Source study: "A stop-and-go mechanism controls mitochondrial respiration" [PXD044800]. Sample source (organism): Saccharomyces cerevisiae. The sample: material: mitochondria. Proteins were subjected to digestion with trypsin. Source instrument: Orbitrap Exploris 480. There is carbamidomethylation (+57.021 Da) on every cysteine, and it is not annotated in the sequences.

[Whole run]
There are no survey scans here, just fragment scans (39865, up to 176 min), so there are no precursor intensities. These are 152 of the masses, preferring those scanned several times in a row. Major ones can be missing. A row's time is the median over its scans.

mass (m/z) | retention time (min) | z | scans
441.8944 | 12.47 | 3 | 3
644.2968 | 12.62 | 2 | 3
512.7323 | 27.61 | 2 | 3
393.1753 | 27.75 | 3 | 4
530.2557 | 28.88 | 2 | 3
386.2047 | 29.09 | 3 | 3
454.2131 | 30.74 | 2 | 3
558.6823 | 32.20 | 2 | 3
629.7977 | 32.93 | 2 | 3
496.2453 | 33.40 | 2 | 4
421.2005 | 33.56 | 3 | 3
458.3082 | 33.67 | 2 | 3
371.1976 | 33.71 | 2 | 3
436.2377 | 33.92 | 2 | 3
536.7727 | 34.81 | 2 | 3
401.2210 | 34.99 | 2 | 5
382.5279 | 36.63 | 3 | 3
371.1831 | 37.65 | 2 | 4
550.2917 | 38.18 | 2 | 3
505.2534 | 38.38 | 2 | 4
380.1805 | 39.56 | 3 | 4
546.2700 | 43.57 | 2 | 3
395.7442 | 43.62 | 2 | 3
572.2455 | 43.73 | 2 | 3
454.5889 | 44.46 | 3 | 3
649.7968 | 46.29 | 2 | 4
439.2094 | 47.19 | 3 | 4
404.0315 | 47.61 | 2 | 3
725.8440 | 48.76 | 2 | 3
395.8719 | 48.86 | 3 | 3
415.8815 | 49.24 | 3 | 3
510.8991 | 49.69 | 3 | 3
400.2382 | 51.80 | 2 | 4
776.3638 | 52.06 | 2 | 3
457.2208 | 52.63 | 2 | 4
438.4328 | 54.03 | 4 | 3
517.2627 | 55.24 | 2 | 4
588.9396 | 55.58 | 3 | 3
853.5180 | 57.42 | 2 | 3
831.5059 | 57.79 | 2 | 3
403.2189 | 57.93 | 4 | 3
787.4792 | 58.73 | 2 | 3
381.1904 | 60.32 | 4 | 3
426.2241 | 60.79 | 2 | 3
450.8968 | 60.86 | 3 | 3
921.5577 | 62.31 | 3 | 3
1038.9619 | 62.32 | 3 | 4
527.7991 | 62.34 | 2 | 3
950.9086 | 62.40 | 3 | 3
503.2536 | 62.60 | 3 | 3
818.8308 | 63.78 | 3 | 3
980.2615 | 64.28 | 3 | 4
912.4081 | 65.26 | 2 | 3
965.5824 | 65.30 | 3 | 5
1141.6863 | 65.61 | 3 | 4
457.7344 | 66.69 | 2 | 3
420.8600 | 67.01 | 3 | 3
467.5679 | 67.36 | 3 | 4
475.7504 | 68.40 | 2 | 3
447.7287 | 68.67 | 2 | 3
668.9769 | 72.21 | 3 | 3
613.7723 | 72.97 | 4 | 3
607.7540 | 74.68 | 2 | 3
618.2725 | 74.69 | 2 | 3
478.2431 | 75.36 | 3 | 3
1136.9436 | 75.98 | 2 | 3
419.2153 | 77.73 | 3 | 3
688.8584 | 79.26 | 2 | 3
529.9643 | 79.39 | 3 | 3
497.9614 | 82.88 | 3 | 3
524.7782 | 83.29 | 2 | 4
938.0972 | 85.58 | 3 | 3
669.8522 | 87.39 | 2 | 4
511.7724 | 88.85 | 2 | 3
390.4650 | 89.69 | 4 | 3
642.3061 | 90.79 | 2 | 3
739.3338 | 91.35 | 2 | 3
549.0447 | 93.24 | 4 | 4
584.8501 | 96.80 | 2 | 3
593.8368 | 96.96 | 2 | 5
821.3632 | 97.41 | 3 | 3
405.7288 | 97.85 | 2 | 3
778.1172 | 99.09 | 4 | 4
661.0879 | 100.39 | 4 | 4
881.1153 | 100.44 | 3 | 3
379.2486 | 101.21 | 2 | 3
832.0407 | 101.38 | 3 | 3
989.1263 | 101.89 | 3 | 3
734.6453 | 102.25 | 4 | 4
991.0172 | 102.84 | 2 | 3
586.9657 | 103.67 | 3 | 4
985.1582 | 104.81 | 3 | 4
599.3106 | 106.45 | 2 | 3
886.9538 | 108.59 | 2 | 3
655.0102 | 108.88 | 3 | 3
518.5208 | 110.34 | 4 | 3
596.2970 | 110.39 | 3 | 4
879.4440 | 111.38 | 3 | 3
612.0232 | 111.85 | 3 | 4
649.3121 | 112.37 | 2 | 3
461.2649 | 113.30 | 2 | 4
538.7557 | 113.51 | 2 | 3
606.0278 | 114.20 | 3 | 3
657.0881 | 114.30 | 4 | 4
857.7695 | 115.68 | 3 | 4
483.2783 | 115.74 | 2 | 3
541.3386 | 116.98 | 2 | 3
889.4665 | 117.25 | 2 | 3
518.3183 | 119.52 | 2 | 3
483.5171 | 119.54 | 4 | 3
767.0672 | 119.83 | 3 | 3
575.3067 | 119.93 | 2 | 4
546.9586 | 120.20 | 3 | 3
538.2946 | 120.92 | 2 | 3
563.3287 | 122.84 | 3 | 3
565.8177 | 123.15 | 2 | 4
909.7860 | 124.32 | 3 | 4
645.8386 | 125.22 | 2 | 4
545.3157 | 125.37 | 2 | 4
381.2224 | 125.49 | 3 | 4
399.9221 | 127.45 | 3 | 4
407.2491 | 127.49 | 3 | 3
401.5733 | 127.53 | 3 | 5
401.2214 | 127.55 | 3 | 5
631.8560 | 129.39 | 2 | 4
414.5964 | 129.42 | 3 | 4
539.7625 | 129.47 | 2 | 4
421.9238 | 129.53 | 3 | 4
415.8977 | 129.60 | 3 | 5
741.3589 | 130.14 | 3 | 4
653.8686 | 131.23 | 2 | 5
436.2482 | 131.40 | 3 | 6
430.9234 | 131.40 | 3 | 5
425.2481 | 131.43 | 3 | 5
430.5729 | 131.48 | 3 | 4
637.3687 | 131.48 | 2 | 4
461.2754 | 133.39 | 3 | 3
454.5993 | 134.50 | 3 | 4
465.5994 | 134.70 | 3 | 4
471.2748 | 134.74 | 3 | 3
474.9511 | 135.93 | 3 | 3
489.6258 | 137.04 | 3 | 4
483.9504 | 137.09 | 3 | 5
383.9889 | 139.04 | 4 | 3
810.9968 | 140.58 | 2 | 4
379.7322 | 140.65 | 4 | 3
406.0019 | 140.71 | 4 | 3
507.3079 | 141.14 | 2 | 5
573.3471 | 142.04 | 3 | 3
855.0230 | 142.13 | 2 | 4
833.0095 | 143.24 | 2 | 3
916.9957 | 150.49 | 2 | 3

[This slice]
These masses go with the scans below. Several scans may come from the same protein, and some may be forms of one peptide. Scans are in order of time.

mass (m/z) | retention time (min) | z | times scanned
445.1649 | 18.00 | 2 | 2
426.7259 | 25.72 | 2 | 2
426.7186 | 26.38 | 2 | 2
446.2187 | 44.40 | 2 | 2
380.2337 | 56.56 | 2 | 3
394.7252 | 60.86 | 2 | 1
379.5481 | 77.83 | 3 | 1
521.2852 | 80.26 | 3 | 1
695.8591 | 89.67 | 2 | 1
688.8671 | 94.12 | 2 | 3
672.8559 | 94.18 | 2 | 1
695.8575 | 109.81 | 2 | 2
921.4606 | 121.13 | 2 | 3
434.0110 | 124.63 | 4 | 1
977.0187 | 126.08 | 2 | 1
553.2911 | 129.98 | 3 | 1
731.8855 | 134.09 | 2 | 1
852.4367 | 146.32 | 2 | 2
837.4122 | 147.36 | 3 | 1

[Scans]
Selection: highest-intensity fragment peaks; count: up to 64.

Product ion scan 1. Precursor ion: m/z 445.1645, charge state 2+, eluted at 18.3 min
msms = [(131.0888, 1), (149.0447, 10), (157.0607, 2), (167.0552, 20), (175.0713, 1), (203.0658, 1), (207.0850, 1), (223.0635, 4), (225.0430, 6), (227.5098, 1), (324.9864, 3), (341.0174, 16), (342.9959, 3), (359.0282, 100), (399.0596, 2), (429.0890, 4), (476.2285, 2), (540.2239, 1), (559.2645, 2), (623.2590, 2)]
Peaks accounted for: 540.2239 y4; 203.0658 b2 +SD; 476.2285 y4-64; 175.0713 a2
Sequence: SDM[Oxidation]SM[Oxidation]MR, probability 50%; else SDM[Oxidation]SMM[Oxidation]R, probability 40%
Positional isomers that this scan does not fully resolve.
Source protein: Cytochrome b-c1 complex subunit 1, mitochondrial (COR1, P07256)

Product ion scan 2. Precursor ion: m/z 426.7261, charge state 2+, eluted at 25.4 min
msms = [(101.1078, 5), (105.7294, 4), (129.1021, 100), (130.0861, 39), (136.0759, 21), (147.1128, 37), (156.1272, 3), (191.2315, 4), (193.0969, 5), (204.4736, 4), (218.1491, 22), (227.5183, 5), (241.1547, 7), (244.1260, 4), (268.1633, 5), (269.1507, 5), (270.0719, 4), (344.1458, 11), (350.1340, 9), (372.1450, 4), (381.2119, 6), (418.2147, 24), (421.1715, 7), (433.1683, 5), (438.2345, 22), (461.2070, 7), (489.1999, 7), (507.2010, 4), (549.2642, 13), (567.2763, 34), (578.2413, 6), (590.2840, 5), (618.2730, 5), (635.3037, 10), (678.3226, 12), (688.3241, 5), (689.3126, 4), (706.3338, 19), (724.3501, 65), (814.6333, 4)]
Peaks accounted for: 147.1128 y1 +K; 218.1491 y2 +A; 724.3501 y6; 635.3037 b5; 706.3338 b6 +A; 129.1021 y1-18; 130.0861 y1-17; 618.2730 b5-17; 688.3241 b6-18; 689.3126 b6-17; 101.1078 a1; 418.2147 precursor-17^2+
Sequence: KETFEAK, probability 80%
Source protein: Putative ATP-dependent RNA helicase ECM32 (ECM32, P32644), if the peptide is right

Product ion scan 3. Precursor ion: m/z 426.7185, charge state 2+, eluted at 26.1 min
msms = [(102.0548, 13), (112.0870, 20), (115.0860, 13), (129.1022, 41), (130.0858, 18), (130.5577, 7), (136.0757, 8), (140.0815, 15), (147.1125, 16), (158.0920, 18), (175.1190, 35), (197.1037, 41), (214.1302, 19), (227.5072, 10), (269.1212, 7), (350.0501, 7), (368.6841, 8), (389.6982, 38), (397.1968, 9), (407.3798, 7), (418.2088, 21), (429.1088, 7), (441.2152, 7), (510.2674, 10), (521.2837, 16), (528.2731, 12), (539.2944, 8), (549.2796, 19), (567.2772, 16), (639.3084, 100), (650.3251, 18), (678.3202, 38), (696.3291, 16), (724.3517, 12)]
Peaks accounted for: 147.1125 y1 +K; 639.3084 y5; 696.3291 y6 +G; 214.1302 b2 +RG; 129.1022 y1-18; 130.0858 y1-17; 678.3202 y6-18; 197.1037 b2-17; 418.2088 precursor-17^2+; 112.0870 immonium R-17; 136.0757 immonium Y
Sequence: RGTNNYK, probability 55%

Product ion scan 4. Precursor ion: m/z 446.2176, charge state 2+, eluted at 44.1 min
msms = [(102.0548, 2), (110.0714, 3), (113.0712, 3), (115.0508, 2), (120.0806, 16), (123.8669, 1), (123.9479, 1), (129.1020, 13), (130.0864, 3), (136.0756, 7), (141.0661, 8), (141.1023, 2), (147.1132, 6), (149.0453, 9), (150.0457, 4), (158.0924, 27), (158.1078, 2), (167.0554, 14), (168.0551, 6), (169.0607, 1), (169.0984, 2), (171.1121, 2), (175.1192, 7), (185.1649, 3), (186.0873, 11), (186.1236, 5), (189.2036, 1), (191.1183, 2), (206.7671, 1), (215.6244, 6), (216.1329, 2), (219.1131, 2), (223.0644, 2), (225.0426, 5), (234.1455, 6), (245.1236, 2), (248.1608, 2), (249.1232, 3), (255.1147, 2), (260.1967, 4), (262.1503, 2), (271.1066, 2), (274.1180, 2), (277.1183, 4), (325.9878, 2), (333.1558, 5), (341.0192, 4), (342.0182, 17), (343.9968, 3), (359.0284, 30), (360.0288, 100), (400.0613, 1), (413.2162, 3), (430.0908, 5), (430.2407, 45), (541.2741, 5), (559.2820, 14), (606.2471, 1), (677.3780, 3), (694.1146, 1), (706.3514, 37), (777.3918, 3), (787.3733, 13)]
Peaks accounted for: 175.1192 y1 +R; 262.1503 y2 +S; 430.2407 y4 +PA; 215.6244 y4^2+; 559.2820 y5 +E; 706.3514 y6 +F; 777.3918 y7 +A; 186.0873 b2 +NA; 333.1558 b3 +F; 245.1236 y2-17; 413.2162 y4-17; 541.2741 y5-18; 169.0607 b2-17; 158.0924 a2; 102.0548 immonium E; 120.0806 immonium F
Sequence: NAFEPASR, probability 99%
Source protein: Cytochrome b-c1 complex subunit 1, mitochondrial (COR1, P07256)

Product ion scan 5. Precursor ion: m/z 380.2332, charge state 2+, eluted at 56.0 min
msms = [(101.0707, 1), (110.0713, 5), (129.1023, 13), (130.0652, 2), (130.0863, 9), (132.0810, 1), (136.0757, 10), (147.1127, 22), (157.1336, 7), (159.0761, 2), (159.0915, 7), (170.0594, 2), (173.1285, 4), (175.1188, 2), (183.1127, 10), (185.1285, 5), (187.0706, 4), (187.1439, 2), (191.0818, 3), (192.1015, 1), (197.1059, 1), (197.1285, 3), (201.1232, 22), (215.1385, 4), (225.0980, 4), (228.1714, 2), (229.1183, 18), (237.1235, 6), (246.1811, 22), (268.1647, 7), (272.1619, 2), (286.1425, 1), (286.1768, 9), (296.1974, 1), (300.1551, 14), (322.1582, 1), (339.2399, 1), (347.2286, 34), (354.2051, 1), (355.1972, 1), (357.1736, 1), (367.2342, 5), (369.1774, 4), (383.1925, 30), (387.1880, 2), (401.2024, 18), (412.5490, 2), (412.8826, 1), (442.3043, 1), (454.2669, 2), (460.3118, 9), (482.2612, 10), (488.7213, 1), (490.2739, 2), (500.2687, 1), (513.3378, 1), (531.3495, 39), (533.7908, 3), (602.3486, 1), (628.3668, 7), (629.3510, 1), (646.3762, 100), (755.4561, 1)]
Peaks accounted for: 147.1127 y1 +K; 246.1811 y2 +V; 347.2286 y3 +T; 460.3118 y4 +I; 531.3495 y5 +A; 646.3762 y6 +D; 229.1183 b2 +ID; 300.1551 b3 +A; 129.1023 y1-18; 130.0863 y1-17; 228.1714 y2-18; 442.3043 y4-18; 513.3378 y5-18; 628.3668 y6-18; 629.3510 y6-17; 201.1232 a2; 272.1619 a3; 157.1336 internal AI-28; 159.0761 internal DA-28; 185.1285 internal AI; 187.0706 internal DA; 187.1439 internal IT-28; 197.1285 internal IT-18; 215.1385 internal IT; 268.1647 internal AIT-18; 286.1768 internal AIT; 401.2024 internal DAIT
Sequence: IDAITVK, probability 99%
Source protein: Cytochrome b-c1 complex subunit 1, mitochondrial (COR1, P07256)

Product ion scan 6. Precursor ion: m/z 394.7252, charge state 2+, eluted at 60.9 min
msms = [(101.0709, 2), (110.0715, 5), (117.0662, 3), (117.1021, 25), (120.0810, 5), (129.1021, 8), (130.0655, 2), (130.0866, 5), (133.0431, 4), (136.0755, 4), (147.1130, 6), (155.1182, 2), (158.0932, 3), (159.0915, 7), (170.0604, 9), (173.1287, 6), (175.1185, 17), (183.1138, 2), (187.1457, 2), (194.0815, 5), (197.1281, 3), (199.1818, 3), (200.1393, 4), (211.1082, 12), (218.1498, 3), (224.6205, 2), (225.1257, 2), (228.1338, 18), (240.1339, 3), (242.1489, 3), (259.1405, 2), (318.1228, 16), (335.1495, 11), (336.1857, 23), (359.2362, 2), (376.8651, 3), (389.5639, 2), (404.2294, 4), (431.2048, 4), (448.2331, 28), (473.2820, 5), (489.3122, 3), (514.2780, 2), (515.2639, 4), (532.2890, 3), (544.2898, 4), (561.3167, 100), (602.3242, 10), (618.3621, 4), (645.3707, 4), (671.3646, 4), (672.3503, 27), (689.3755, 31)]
Peaks accounted for: no ion series assigned
Sequence: not identified

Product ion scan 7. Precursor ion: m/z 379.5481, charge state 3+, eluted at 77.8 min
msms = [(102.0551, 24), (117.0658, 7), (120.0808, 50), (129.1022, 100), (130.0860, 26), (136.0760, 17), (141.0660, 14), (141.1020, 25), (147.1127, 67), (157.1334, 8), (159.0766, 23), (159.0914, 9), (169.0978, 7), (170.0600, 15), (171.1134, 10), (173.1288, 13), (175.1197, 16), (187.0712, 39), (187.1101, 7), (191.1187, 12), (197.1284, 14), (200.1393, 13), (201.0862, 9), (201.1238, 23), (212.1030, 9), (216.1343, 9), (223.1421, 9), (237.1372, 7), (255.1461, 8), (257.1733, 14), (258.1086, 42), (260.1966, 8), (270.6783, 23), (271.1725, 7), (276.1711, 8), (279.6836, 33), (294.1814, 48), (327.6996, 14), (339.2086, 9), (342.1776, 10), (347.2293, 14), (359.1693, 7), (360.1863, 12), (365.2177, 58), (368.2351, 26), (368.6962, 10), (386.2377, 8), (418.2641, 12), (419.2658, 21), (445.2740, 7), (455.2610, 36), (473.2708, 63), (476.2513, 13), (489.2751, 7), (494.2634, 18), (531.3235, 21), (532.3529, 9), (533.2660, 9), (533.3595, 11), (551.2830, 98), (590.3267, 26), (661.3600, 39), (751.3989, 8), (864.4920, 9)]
Peaks accounted for: 147.1127 y1 +K; 294.1814 y2 +F; 365.2177 y3 +A; 494.2634 y4 +E; 551.2830 y5 +G; 751.3989 y7 +SL; 864.4920 y8 +L; 386.2377 b4; 473.2708 b5 +S; 237.1372 b5^2+; 129.1022 y1-18; 130.0860 y1-17; 276.1711 y2-18; 476.2513 y4-18; 533.2660 y5-18; 255.1461 b3-18; 455.2610 b5-18; 117.0658 a2; 445.2740 a5; 159.0766 internal GE-28; 171.1134 internal LG; 173.1288 internal LS-28; 187.0712 internal GE; 201.0862 internal EA; 201.1238 internal LS; 216.1343 internal SK; 258.1086 internal GEA; 102.0551 immonium E; 120.0808 immonium F
Sequence: GSKLSLGEAFK, probability 99%
Source protein: Cytochrome b-c1 complex subunit 1, mitochondrial (COR1, P07256)

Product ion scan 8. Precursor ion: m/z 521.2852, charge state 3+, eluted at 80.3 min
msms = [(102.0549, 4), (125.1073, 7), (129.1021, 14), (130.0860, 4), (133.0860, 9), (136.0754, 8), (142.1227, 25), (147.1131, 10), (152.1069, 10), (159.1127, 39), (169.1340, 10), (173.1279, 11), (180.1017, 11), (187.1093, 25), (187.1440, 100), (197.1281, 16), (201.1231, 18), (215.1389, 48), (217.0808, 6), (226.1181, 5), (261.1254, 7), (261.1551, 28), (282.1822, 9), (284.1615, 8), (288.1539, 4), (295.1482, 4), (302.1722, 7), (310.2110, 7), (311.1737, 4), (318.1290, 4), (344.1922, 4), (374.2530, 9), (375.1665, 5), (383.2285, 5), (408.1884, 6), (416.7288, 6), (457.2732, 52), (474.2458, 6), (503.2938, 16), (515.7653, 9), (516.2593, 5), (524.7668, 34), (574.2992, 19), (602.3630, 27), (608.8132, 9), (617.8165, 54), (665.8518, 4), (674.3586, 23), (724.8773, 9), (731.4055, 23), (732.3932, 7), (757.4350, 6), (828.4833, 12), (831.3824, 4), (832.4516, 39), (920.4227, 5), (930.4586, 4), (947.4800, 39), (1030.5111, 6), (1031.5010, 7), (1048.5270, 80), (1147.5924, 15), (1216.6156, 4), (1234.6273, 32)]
Peaks accounted for: 147.1131 y1 +K; 374.2530 y3 +RA; 503.2938 y4 +E; 602.3630 y5 +V; 731.4055 y6 +E; 832.4516 y7 +T; 416.7288 y7^2+; 947.4800 y8 +D; 474.2458 y8^2+; 1048.5270 y9 +T; 524.7668 y9^2+; 1147.5924 y10 +V; 574.2992 y10^2+; 1234.6273 y11 +S; 617.8165 y11^2+; 674.3586 y12^2+ +I; 724.8773 y13^2+ +T; 215.1389 b2 +LT; 129.1021 y1-18; 130.0860 y1-17; 201.1231 y2-17; 930.4586 y8-17; 1030.5111 y9-18; 1031.5010 y9-17; 515.7653 y9-18^2+; 516.2593 y9-17^2+; 1216.6156 y11-18; 608.8132 y11-18^2+; 665.8518 y12-17^2+; 197.1281 b2-18; 310.2110 b3-18; 187.1440 a2; 159.1127 internal SV-28; 187.1093 internal SV; 217.0808 internal TD; 284.1615 internal TIS-18; 288.1539 internal SVT; 302.1722 internal TIS; 318.1290 internal TDT; 102.0549 immonium E
Sequence: LTISVTDTEVERAK, probability 99%
Source protein: Cytochrome b-c1 complex subunit 1, mitochondrial (COR1, P07256)

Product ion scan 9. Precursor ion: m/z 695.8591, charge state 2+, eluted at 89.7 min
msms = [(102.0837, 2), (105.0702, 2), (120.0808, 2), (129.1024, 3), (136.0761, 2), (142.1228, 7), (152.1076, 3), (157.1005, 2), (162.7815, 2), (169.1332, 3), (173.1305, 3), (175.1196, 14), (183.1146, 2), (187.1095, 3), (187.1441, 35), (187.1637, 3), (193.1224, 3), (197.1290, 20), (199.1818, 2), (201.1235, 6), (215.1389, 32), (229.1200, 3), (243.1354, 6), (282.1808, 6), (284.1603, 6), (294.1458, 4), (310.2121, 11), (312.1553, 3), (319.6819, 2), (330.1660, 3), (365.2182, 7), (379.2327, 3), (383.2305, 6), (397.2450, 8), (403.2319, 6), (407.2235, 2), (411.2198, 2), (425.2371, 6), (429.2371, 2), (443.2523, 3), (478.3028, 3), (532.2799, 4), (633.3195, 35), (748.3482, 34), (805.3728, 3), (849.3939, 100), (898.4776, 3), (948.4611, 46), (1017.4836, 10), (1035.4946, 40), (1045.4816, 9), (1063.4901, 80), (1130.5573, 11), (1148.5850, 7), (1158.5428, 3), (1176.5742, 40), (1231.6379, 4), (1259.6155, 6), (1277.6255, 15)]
Peaks accounted for: 175.1196 y1 +R; 403.2319 y3 +VE; 532.2799 y4 +E; 633.3195 y5 +T; 748.3482 y6 +D; 849.3939 y7 +T; 948.4611 y8 +V; 1063.4901 y9 +S[Formyl]; 1176.5742 y10 +I; 1277.6255 y11 +T; 215.1389 b2 +LT; 443.2523 b4 +IS[Formyl]; 1045.4816 y9-18; 1259.6155 y11-18; 197.1290 b2-18; 310.2121 b3-18; 425.2371 b4-18; 187.1441 a2; 173.1305 internal VT-28; 183.1146 internal VT-18; 201.1235 internal VT; 229.1200 internal IS[Formyl]; 312.1553 internal TIS[Formyl]-18; 330.1660 internal TIS[Formyl]; 429.2371 internal TIS[Formyl]V
Sequence: LTIS[Formyl]VTDTEVER, probability 90%
Source protein: Cytochrome b-c1 complex subunit 1, mitochondrial (COR1, P07256)

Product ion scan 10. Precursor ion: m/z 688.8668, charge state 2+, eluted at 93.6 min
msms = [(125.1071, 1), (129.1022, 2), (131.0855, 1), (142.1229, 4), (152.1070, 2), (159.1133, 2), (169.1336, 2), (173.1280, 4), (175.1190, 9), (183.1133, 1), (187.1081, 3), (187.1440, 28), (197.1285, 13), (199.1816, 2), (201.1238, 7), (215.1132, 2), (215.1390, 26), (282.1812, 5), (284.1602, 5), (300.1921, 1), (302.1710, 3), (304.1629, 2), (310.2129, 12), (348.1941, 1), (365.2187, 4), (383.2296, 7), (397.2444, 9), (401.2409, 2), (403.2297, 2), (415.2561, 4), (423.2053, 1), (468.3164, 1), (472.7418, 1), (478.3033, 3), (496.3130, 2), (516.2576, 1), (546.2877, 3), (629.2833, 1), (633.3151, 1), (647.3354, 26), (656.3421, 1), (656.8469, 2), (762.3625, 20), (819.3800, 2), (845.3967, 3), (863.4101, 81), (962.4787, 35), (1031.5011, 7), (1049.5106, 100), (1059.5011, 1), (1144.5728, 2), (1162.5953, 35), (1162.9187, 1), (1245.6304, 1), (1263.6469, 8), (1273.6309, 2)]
Relative to scan 9, this peptide measures about 13.98 Da lighter. Shared peaks include that scan's b2, y1 and y3. Moved by the same mass: that scan's y9 to 1049.5106, y10 to 1162.5953, y11 to 1263.6469.
Peaks accounted for: 175.1190 y1 +R; 304.1629 y2 +E; 403.2297 y3 +V; 546.2877 y4 +E[Methyl]; 647.3354 y5 +T; 762.3625 y6 +D; 863.4101 y7 +T; 962.4787 y8 +V; 1049.5106 y9 +S; 1162.5953 y10 +I; 1263.6469 y11 +T; 215.1390 b2 +LT; 415.2561 b4 +IS; 845.3967 y7-18; 423.2053 y7-18^2+; 472.7418 y8-18^2+; 1031.5011 y9-18; 516.2576 y9-18^2+; 1245.6304 y11-18; 197.1285 b2-18; 310.2129 b3-18; 397.2444 b4-18; 496.3130 b5-18; 187.1440 a2; 159.1133 internal SV-28; 173.1280 internal IS-28; 183.1133 internal IS-18; 187.1081 internal SV; 201.1238 internal IS; 282.1812 internal ISV-18; 284.1602 internal TIS-18; 300.1921 internal ISV; 302.1710 internal TIS; 401.2409 internal TISV
Sequence: LTISVTDTE[Methyl]VER, probability 90%
Source protein: Cytochrome b-c1 complex subunit 1, mitochondrial (COR1, P07256)

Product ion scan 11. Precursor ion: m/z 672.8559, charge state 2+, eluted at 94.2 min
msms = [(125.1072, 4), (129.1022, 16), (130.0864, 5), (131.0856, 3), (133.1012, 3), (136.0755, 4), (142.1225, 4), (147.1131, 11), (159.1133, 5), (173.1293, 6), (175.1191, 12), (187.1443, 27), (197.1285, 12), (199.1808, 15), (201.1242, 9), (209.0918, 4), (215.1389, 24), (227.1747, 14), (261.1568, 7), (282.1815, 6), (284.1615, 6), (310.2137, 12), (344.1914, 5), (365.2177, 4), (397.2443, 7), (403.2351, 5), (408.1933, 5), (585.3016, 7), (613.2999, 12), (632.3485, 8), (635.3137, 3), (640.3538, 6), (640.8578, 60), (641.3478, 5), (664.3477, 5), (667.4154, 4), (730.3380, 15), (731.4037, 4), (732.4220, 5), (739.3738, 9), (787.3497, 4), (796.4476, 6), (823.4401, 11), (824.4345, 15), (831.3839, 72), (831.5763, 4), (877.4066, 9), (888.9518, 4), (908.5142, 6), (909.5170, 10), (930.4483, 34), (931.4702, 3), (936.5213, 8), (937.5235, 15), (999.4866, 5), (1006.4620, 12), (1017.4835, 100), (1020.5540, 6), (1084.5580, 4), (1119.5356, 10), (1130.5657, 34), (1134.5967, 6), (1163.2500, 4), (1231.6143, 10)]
Peaks accounted for: 175.1191 y1 +R; 730.3380 y6; 831.3839 y7 +T; 930.4483 y8 +V; 1017.4835 y9 +S; 1130.5657 y10 +I; 1231.6143 y11 +T; 215.1389 b2 +LT; 197.1285 b2-18; 310.2137 b3-18; 397.2443 b4-18; 187.1443 a2; 173.1293 internal IS-28; 201.1242 internal IS
Sequence: LTISVTD[Dehydrated]TEVER, probability 40%; else LTISVTDT[Dehydrated]EVER, probability 25%; else LTISVTDTE[Dehydrated]VER, probability 20%
Positional isomers that this scan does not fully resolve.
Source protein: Cytochrome b-c1 complex subunit 1, mitochondrial (COR1, P07256)

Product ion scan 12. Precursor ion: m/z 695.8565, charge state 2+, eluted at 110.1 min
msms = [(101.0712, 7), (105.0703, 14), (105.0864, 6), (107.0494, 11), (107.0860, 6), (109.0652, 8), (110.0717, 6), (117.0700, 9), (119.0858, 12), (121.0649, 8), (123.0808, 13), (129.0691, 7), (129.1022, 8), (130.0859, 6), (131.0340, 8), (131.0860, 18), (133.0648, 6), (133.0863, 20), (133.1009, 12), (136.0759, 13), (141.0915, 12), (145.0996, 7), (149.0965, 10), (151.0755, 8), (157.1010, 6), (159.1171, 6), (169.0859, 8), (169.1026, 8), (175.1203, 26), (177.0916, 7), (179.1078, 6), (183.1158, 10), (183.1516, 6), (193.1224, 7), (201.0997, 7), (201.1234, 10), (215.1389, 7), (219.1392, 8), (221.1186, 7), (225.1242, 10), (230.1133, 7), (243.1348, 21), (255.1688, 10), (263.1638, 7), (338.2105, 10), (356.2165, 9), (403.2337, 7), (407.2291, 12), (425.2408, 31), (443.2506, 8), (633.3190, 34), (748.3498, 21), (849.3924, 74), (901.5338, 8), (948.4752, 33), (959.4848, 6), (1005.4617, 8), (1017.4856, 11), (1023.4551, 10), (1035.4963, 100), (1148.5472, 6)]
Same precursor as scan 9, but 20 min later. A modification may sit on another residue here, which would move the fragments between the two sites. Recurring here: scan 9's b4, y1, y3, y5, y6, y7 and y8.
Peaks accounted for: 175.1203 y1 +R; 403.2337 y3 +VE; 633.3190 y5 +TE; 748.3498 y6 +D; 849.3924 y7 +T; 948.4752 y8 +V; 1035.4963 y9 +S; 243.1348 b2 +[Formyl]-LT; 356.2165 b3 +I; 443.2506 b4 +S; 1017.4856 y9-18; 225.1242 b2-18; 338.2105 b3-18; 425.2408 b4-18; 215.1389 a2; 201.1234 internal IS
Sequence: [Formyl]-LTISVTDTEVER, probability 85%
Source protein: Cytochrome b-c1 complex subunit 1, mitochondrial (COR1, P07256)

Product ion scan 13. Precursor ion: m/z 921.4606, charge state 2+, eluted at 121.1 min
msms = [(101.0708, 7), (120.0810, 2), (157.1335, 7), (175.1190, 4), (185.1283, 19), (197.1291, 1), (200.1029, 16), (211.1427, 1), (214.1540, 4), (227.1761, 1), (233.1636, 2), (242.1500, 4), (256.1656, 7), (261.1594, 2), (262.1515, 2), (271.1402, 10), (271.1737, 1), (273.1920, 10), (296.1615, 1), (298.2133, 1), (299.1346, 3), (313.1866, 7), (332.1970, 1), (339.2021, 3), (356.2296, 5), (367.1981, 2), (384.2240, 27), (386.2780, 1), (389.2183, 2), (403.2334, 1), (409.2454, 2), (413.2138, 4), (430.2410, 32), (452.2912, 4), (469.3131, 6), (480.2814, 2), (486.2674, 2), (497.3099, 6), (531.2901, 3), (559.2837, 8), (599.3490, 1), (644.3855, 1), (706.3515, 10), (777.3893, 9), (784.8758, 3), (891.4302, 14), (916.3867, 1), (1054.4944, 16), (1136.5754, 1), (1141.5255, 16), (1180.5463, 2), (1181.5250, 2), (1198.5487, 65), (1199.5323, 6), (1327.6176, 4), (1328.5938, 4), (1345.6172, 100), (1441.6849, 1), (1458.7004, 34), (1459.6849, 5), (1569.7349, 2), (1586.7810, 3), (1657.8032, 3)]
Compared with scan 4, this peptide measures about 950.49 Da heavier. The peaks in common include scan 4's y1, y2, y4, y5, y6 and y7. Moved by the same mass: that scan's b2 to 1136.5754 (b11 here).
Peaks accounted for: 175.1190 y1 +R; 262.1515 y2 +S; 430.2410 y4 +PA; 559.2837 y5 +E; 706.3515 y6 +F; 777.3893 y7 +A; 891.4302 y8 +N; 1054.4944 y9 +Y; 1141.5255 y10 +S; 1198.5487 y11 +G; 1345.6172 y12 +F; 1458.7004 y13 +I; 1657.8032 y15 +AQ; 185.1283 b2 +LA; 256.1656 b3 +A; 384.2240 b4 +Q; 497.3099 b5 +I; 1136.5754 b11; 413.2138 y4-17; 1180.5463 y11-18; 1181.5250 y11-17; 1327.6176 y12-18; 1328.5938 y12-17; 1441.6849 y13-17; 1569.7349 y14-17; 784.8758 y14-18^2+; 367.1981 b4-17; 480.2814 b5-17; 157.1335 a2; 356.2296 a4; 469.3131 a5; 200.1029 internal AQ; 214.1540 internal QI-28; 233.1636 internal IF-28; 242.1500 internal QI; 261.1594 internal IF; 271.1402 internal AAQ; 313.1866 internal AQI; 389.2183 internal QIF; 101.0708 immonium Q; 120.0810 immonium F
Sequence: LAAQIFGSYNAFEPASR, probability 99%
Source protein: Cytochrome b-c1 complex subunit 1, mitochondrial (COR1, P07256)

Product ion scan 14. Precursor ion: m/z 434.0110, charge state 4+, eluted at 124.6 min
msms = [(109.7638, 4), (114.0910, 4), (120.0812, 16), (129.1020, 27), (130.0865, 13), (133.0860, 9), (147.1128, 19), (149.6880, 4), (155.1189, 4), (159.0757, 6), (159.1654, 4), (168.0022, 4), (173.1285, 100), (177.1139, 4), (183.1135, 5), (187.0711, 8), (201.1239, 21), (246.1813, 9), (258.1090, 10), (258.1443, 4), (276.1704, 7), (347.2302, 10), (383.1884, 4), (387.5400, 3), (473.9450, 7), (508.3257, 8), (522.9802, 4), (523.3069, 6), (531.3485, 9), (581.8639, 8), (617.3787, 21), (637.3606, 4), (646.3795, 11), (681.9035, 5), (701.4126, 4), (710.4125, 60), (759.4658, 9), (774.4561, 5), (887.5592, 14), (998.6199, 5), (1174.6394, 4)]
Compared with scan 5, this peptide measures about 973.56 Da heavier. Recurring here: scan 5's y1, y2, y3, y5 and y6.
Peaks accounted for: 147.1128 y1 +K; 246.1813 y2 +V; 347.2302 y3 +T; 531.3485 y5 +AI; 646.3795 y6 +D; 759.4658 y7 +I; 887.5592 y8 +K; 508.3257 y9^2+ +K; 581.8639 y10^2+ +F; 617.3787 y11^2+ +A; 681.9035 y12^2+ +E; 710.4125 y13^2+ +G; 473.9450 y13^3+; 201.1239 b2 +LS; 637.3606 b12^2+; 129.1020 y1-18; 130.0865 y1-17; 998.6199 y9-17; 701.4126 y13-18^2+; 183.1135 b2-18; 173.1285 a2; 159.0757 internal GE-28; 187.0711 internal GE; 258.1090 internal GEA; 258.1443 internal SLG; 276.1704 internal FK; 120.0812 immonium F
Sequence: LSLGEAFKKIDAITVK, probability 99%
Source protein: Cytochrome b-c1 complex subunit 1, mitochondrial (COR1, P07256)

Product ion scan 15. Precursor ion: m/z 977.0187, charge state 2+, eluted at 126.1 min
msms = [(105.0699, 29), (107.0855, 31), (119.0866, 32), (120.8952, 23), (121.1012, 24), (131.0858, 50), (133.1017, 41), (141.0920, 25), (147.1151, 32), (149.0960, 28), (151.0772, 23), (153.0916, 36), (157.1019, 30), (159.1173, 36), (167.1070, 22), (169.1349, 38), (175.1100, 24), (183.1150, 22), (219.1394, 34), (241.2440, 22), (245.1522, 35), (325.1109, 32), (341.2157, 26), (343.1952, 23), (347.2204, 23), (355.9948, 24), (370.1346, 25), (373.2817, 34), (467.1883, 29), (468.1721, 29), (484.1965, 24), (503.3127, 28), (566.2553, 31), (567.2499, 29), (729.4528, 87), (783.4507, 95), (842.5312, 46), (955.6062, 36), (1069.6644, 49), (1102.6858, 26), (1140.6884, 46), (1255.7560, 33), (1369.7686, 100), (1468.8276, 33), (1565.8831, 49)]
Peaks accounted for: 147.1151 y1 +K; 373.2817 y3 +LI; 729.4528 y7; 842.5312 y8 +L; 955.6062 y9 +L; 1069.6644 y10 +N; 1140.6884 y11 +A; 1369.7686 y13 +ND; 1468.8276 y14 +V; 1565.8831 y15 +P; 783.4507 y15^2+; 370.1346 b4-18; 467.1883 b5-18; 468.1721 b5-17; 566.2553 b6-18; 567.2499 b6-17; 341.2157 internal NLL
Sequence: ESGNPVNDANLLGAEVLIK, probability 99%
Source protein: Cytochrome b-c1 complex subunit 1, mitochondrial (COR1, P07256)

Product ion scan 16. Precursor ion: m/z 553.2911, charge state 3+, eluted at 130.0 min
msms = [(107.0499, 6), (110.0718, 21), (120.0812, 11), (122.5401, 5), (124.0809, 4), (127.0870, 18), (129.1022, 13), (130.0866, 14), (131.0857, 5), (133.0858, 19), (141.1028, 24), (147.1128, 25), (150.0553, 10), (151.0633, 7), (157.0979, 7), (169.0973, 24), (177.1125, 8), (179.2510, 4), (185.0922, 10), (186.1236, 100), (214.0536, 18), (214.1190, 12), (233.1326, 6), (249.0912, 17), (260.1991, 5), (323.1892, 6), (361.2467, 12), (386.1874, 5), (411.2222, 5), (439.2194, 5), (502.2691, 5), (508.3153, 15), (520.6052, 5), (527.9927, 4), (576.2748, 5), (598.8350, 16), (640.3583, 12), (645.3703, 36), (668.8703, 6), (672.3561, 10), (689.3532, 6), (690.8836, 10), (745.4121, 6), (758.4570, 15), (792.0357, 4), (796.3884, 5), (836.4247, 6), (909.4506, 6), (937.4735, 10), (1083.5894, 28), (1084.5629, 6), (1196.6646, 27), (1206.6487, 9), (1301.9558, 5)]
Peaks accounted for: 147.1128 y1 +K; 260.1991 y2 +L; 361.2467 y3 +T; 508.3153 y4 +F; 645.3703 y5 +H; 323.1892 y5^2+; 758.4570 y6 +I; 1083.5894 y9 +D[Dehydrated]DL; 1196.6646 y10 +I; 598.8350 y10^2+; 672.3561 y11^2+ +M[Oxidation]; 214.1190 b2 +NV; 129.1022 y1-18; 130.0866 y1-17; 640.3583 y11-64^2+; 186.1236 a2; 249.0912 internal TM[Oxidation]; 439.2194 internal ID[Dehydrated]DL; 110.0718 immonium H; 120.0812 immonium F
Sequence: NVTM[Oxidation]ID[Dehydrated]DLIHFTLK, probability 45%; else NVTM[Oxidation]IDD[Dehydrated]LIHFTLK, probability 45%
Positional isomers that this scan does not fully resolve.
Source protein: Cytochrome b-c1 complex subunit 1, mitochondrial (COR1, P07256)

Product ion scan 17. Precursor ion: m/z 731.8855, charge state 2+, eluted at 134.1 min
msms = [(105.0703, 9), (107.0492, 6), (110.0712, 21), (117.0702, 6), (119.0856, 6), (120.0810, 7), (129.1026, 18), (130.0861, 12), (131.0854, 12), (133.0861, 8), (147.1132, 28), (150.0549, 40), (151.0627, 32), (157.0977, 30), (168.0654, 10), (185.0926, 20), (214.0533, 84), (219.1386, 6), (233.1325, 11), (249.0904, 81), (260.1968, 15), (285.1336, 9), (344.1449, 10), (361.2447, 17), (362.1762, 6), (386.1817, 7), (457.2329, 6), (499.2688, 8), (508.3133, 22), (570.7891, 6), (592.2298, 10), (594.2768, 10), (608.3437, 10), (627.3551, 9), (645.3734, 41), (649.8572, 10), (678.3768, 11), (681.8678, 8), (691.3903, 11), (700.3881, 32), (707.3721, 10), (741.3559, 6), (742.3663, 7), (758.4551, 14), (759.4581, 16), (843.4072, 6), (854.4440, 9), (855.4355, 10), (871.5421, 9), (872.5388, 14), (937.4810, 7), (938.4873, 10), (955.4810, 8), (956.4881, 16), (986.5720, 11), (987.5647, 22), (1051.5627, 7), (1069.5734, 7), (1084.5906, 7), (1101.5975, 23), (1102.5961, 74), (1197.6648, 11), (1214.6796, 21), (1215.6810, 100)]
Peaks accounted for: 147.1132 y1 +K; 260.1968 y2 +L; 361.2447 y3 +T; 508.3133 y4 +F; 645.3734 y5 +H; 758.4551 y6 +I; 871.5421 y7 +L; 986.5720 y8 +D; 1101.5975 y9 +D; 1214.6796 y10 +I; 249.0904 b2 +TM[Oxidation]; 362.1762 b3 +I; 592.2298 b5 +DD; 129.1026 y1-18; 130.0861 y1-17; 627.3551 y5-18; 1197.6648 y10-17; 185.0926 b2-64; 344.1449 internal IDD; 386.1817 internal HFT; 457.2329 internal IDDL; 499.2688 internal IHFT; 110.0712 immonium H; 120.0810 immonium F
Sequence: TM[Oxidation]IDDLIHFTLK, probability 99%
Source protein: Cytochrome b-c1 complex subunit 1, mitochondrial (COR1, P07256)

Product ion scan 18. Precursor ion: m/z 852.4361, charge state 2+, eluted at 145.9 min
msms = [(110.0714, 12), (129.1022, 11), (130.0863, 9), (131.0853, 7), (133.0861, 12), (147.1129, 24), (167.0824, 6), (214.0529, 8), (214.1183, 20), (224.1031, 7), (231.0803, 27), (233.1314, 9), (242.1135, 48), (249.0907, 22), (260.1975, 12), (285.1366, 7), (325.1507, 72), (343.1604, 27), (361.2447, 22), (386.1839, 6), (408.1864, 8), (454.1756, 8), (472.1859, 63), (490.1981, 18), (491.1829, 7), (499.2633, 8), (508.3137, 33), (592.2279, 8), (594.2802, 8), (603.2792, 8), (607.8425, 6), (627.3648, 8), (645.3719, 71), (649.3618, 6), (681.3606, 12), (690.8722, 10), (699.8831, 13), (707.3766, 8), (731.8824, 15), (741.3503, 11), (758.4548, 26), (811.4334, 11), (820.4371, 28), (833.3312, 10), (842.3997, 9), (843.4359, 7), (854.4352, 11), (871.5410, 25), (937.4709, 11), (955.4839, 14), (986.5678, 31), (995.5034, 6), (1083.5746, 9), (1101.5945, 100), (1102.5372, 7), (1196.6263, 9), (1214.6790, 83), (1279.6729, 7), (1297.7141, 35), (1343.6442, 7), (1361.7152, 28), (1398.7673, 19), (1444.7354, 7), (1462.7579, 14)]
Compared with scan 17, the neutral mass is about 241.10 Da heavier. Shared peaks include that scan's y3, y4, y5, y6, y7, y8, y9 and y10. Moved by the same mass: scan 17's b2 to 490.1981 (b4 here), b3 to 603.2792 (b5 here), b5 to 833.3312 (b7 here).
Peaks accounted for: 147.1129 y1 +K; 260.1975 y2 +L; 361.2447 y3 +T; 508.3137 y4 +F; 645.3719 y5 +H; 758.4548 y6 +I; 871.5410 y7 +L; 986.5678 y8 +D; 1101.5945 y9 +D; 1214.6790 y10 +I; 607.8425 y10^2+; 1361.7152 y11 +M[Oxidation]; 681.3606 y11^2+; 1462.7579 y12 +T; 731.8824 y12^2+; 242.1135 b2 +[Formyl]-NV; 343.1604 b3 +T; 490.1981 b4 +M[Oxidation]; 603.2792 b5 +I; 833.3312 b7 +DD; 129.1022 y1-18; 130.0863 y1-17; 627.3648 y5-18; 1083.5746 y9-18; 1297.7141 y11-64; 649.3618 y11-64^2+; 1398.7673 y12-64; 699.8831 y12-64^2+; 224.1031 b2-18; 325.1507 b3-18; 472.1859 b4-18; 995.5034 b9-64; 214.1183 a2; 820.4371 precursor-64^2+; 843.4359 precursor-18^2+; 231.0803 internal TM[Oxidation]-18; 249.0907 internal TM[Oxidation]; 285.1366 internal HF; 386.1839 internal HFT; 491.1829 internal M[Oxidation]IDD; 499.2633 internal IHFT; 110.0714 immonium H
Sequence: [Formyl]-NVTM[Oxidation]IDDLIHFTLK, probability 90%
Source protein: Cytochrome b-c1 complex subunit 1, mitochondrial (COR1, P07256)

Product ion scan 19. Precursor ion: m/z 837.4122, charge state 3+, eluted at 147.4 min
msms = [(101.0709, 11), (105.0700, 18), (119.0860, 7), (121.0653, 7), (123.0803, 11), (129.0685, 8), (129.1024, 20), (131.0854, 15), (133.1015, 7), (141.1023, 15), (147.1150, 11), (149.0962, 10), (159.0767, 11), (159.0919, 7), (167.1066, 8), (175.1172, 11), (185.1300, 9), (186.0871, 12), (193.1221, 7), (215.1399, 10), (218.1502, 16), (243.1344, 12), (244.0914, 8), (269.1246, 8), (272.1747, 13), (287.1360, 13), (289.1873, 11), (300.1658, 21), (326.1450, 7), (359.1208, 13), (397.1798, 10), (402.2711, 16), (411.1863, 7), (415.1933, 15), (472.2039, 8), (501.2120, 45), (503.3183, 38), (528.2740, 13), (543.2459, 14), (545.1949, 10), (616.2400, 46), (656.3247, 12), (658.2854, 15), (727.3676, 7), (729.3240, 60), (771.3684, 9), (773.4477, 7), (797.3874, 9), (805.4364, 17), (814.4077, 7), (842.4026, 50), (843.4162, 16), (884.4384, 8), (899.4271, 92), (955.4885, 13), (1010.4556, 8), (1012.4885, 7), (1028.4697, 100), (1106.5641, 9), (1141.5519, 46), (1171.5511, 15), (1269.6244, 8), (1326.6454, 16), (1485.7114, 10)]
Peaks accounted for: 175.1172 y1 +R; 501.2120 y3 +YM[Dioxidation]; 616.2400 y4 +D; 729.3240 y5 +L; 899.4271 y7 +GL; 1028.4697 y8 +E; 1141.5519 y9 +I; 1269.6244 y10 +Q; 1326.6454 y11 +G; 300.1658 b2 +LW; 415.1933 b3 +D; 543.2459 b4 +Q; 658.2854 b5 +D; 771.3684 b6 +I; 842.4026 b7 +A; 955.4885 b8 +I; 1010.4556 y8-18; 397.1798 b3-18; 272.1747 a2; 814.4077 a7; 159.0767 internal GT; 185.1300 internal IA; 186.0871 internal GQ; 215.1399 internal IE-28; 243.1344 internal IE; 244.0914 internal DQ; 269.1246 internal TGQ-18; 287.1360 internal TGQ; 359.1208 internal DQD; 472.2039 internal DQDI; 545.1949 internal WDQD; 101.0709 immonium Q; 159.0919 immonium W
Sequence: LWDQDIAIAGTGQIEGLLDYM[Dioxidation]R, probability 85%
Source protein: Cytochrome b-c1 complex subunit 1, mitochondrial (COR1, P07256)

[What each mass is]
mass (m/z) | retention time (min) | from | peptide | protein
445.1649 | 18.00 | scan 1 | SDM[Oxidation]SM[Oxidation]MR (site uncertain) | COR1
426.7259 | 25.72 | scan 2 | KETFEAK (uncertain) | ECM32, if the peptide is right
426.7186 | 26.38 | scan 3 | RGTNNYK (uncertain) | -
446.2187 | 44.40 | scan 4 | NAFEPASR | COR1
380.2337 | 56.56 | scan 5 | IDAITVK | COR1
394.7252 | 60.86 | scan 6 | no label | -
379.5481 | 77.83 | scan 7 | GSKLSLGEAFK | COR1
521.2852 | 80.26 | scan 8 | LTISVTDTEVERAK | COR1
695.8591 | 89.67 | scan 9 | LTIS[Formyl]VTDTEVER | COR1
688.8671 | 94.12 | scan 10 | LTISVTDTE[Methyl]VER | COR1
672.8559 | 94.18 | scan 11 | LTISVTD[Dehydrated]TEVER (site uncertain) | COR1
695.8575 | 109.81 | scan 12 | [Formyl]-LTISVTDTEVER | COR1
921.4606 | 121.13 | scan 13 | LAAQIFGSYNAFEPASR | COR1
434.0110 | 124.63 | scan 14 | LSLGEAFKKIDAITVK | COR1
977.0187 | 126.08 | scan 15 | ESGNPVNDANLLGAEVLIK | COR1
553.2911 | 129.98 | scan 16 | NVTM[Oxidation]ID[Dehydrated]DLIHFTLK (site uncertain) | COR1
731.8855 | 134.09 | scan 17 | TM[Oxidation]IDDLIHFTLK | COR1
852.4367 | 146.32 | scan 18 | [Formyl]-NVTM[Oxidation]IDDLIHFTLK | COR1
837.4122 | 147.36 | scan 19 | LWDQDIAIAGTGQIEGLLDYM[Dioxidation]R | COR1

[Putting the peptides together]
- Scans 1, 4, 5, 7, 8, 9, 10, 11, 12, 13, 14, 15, 16, 17, 18 and 19: 12 peptides of Cytochrome b-c1 complex subunit 1, mitochondrial (COR1, P07256). These scans cover residues 280-296, 336-349, 354-367, 379-416, 426-447 and 450-456 of its 457 residues.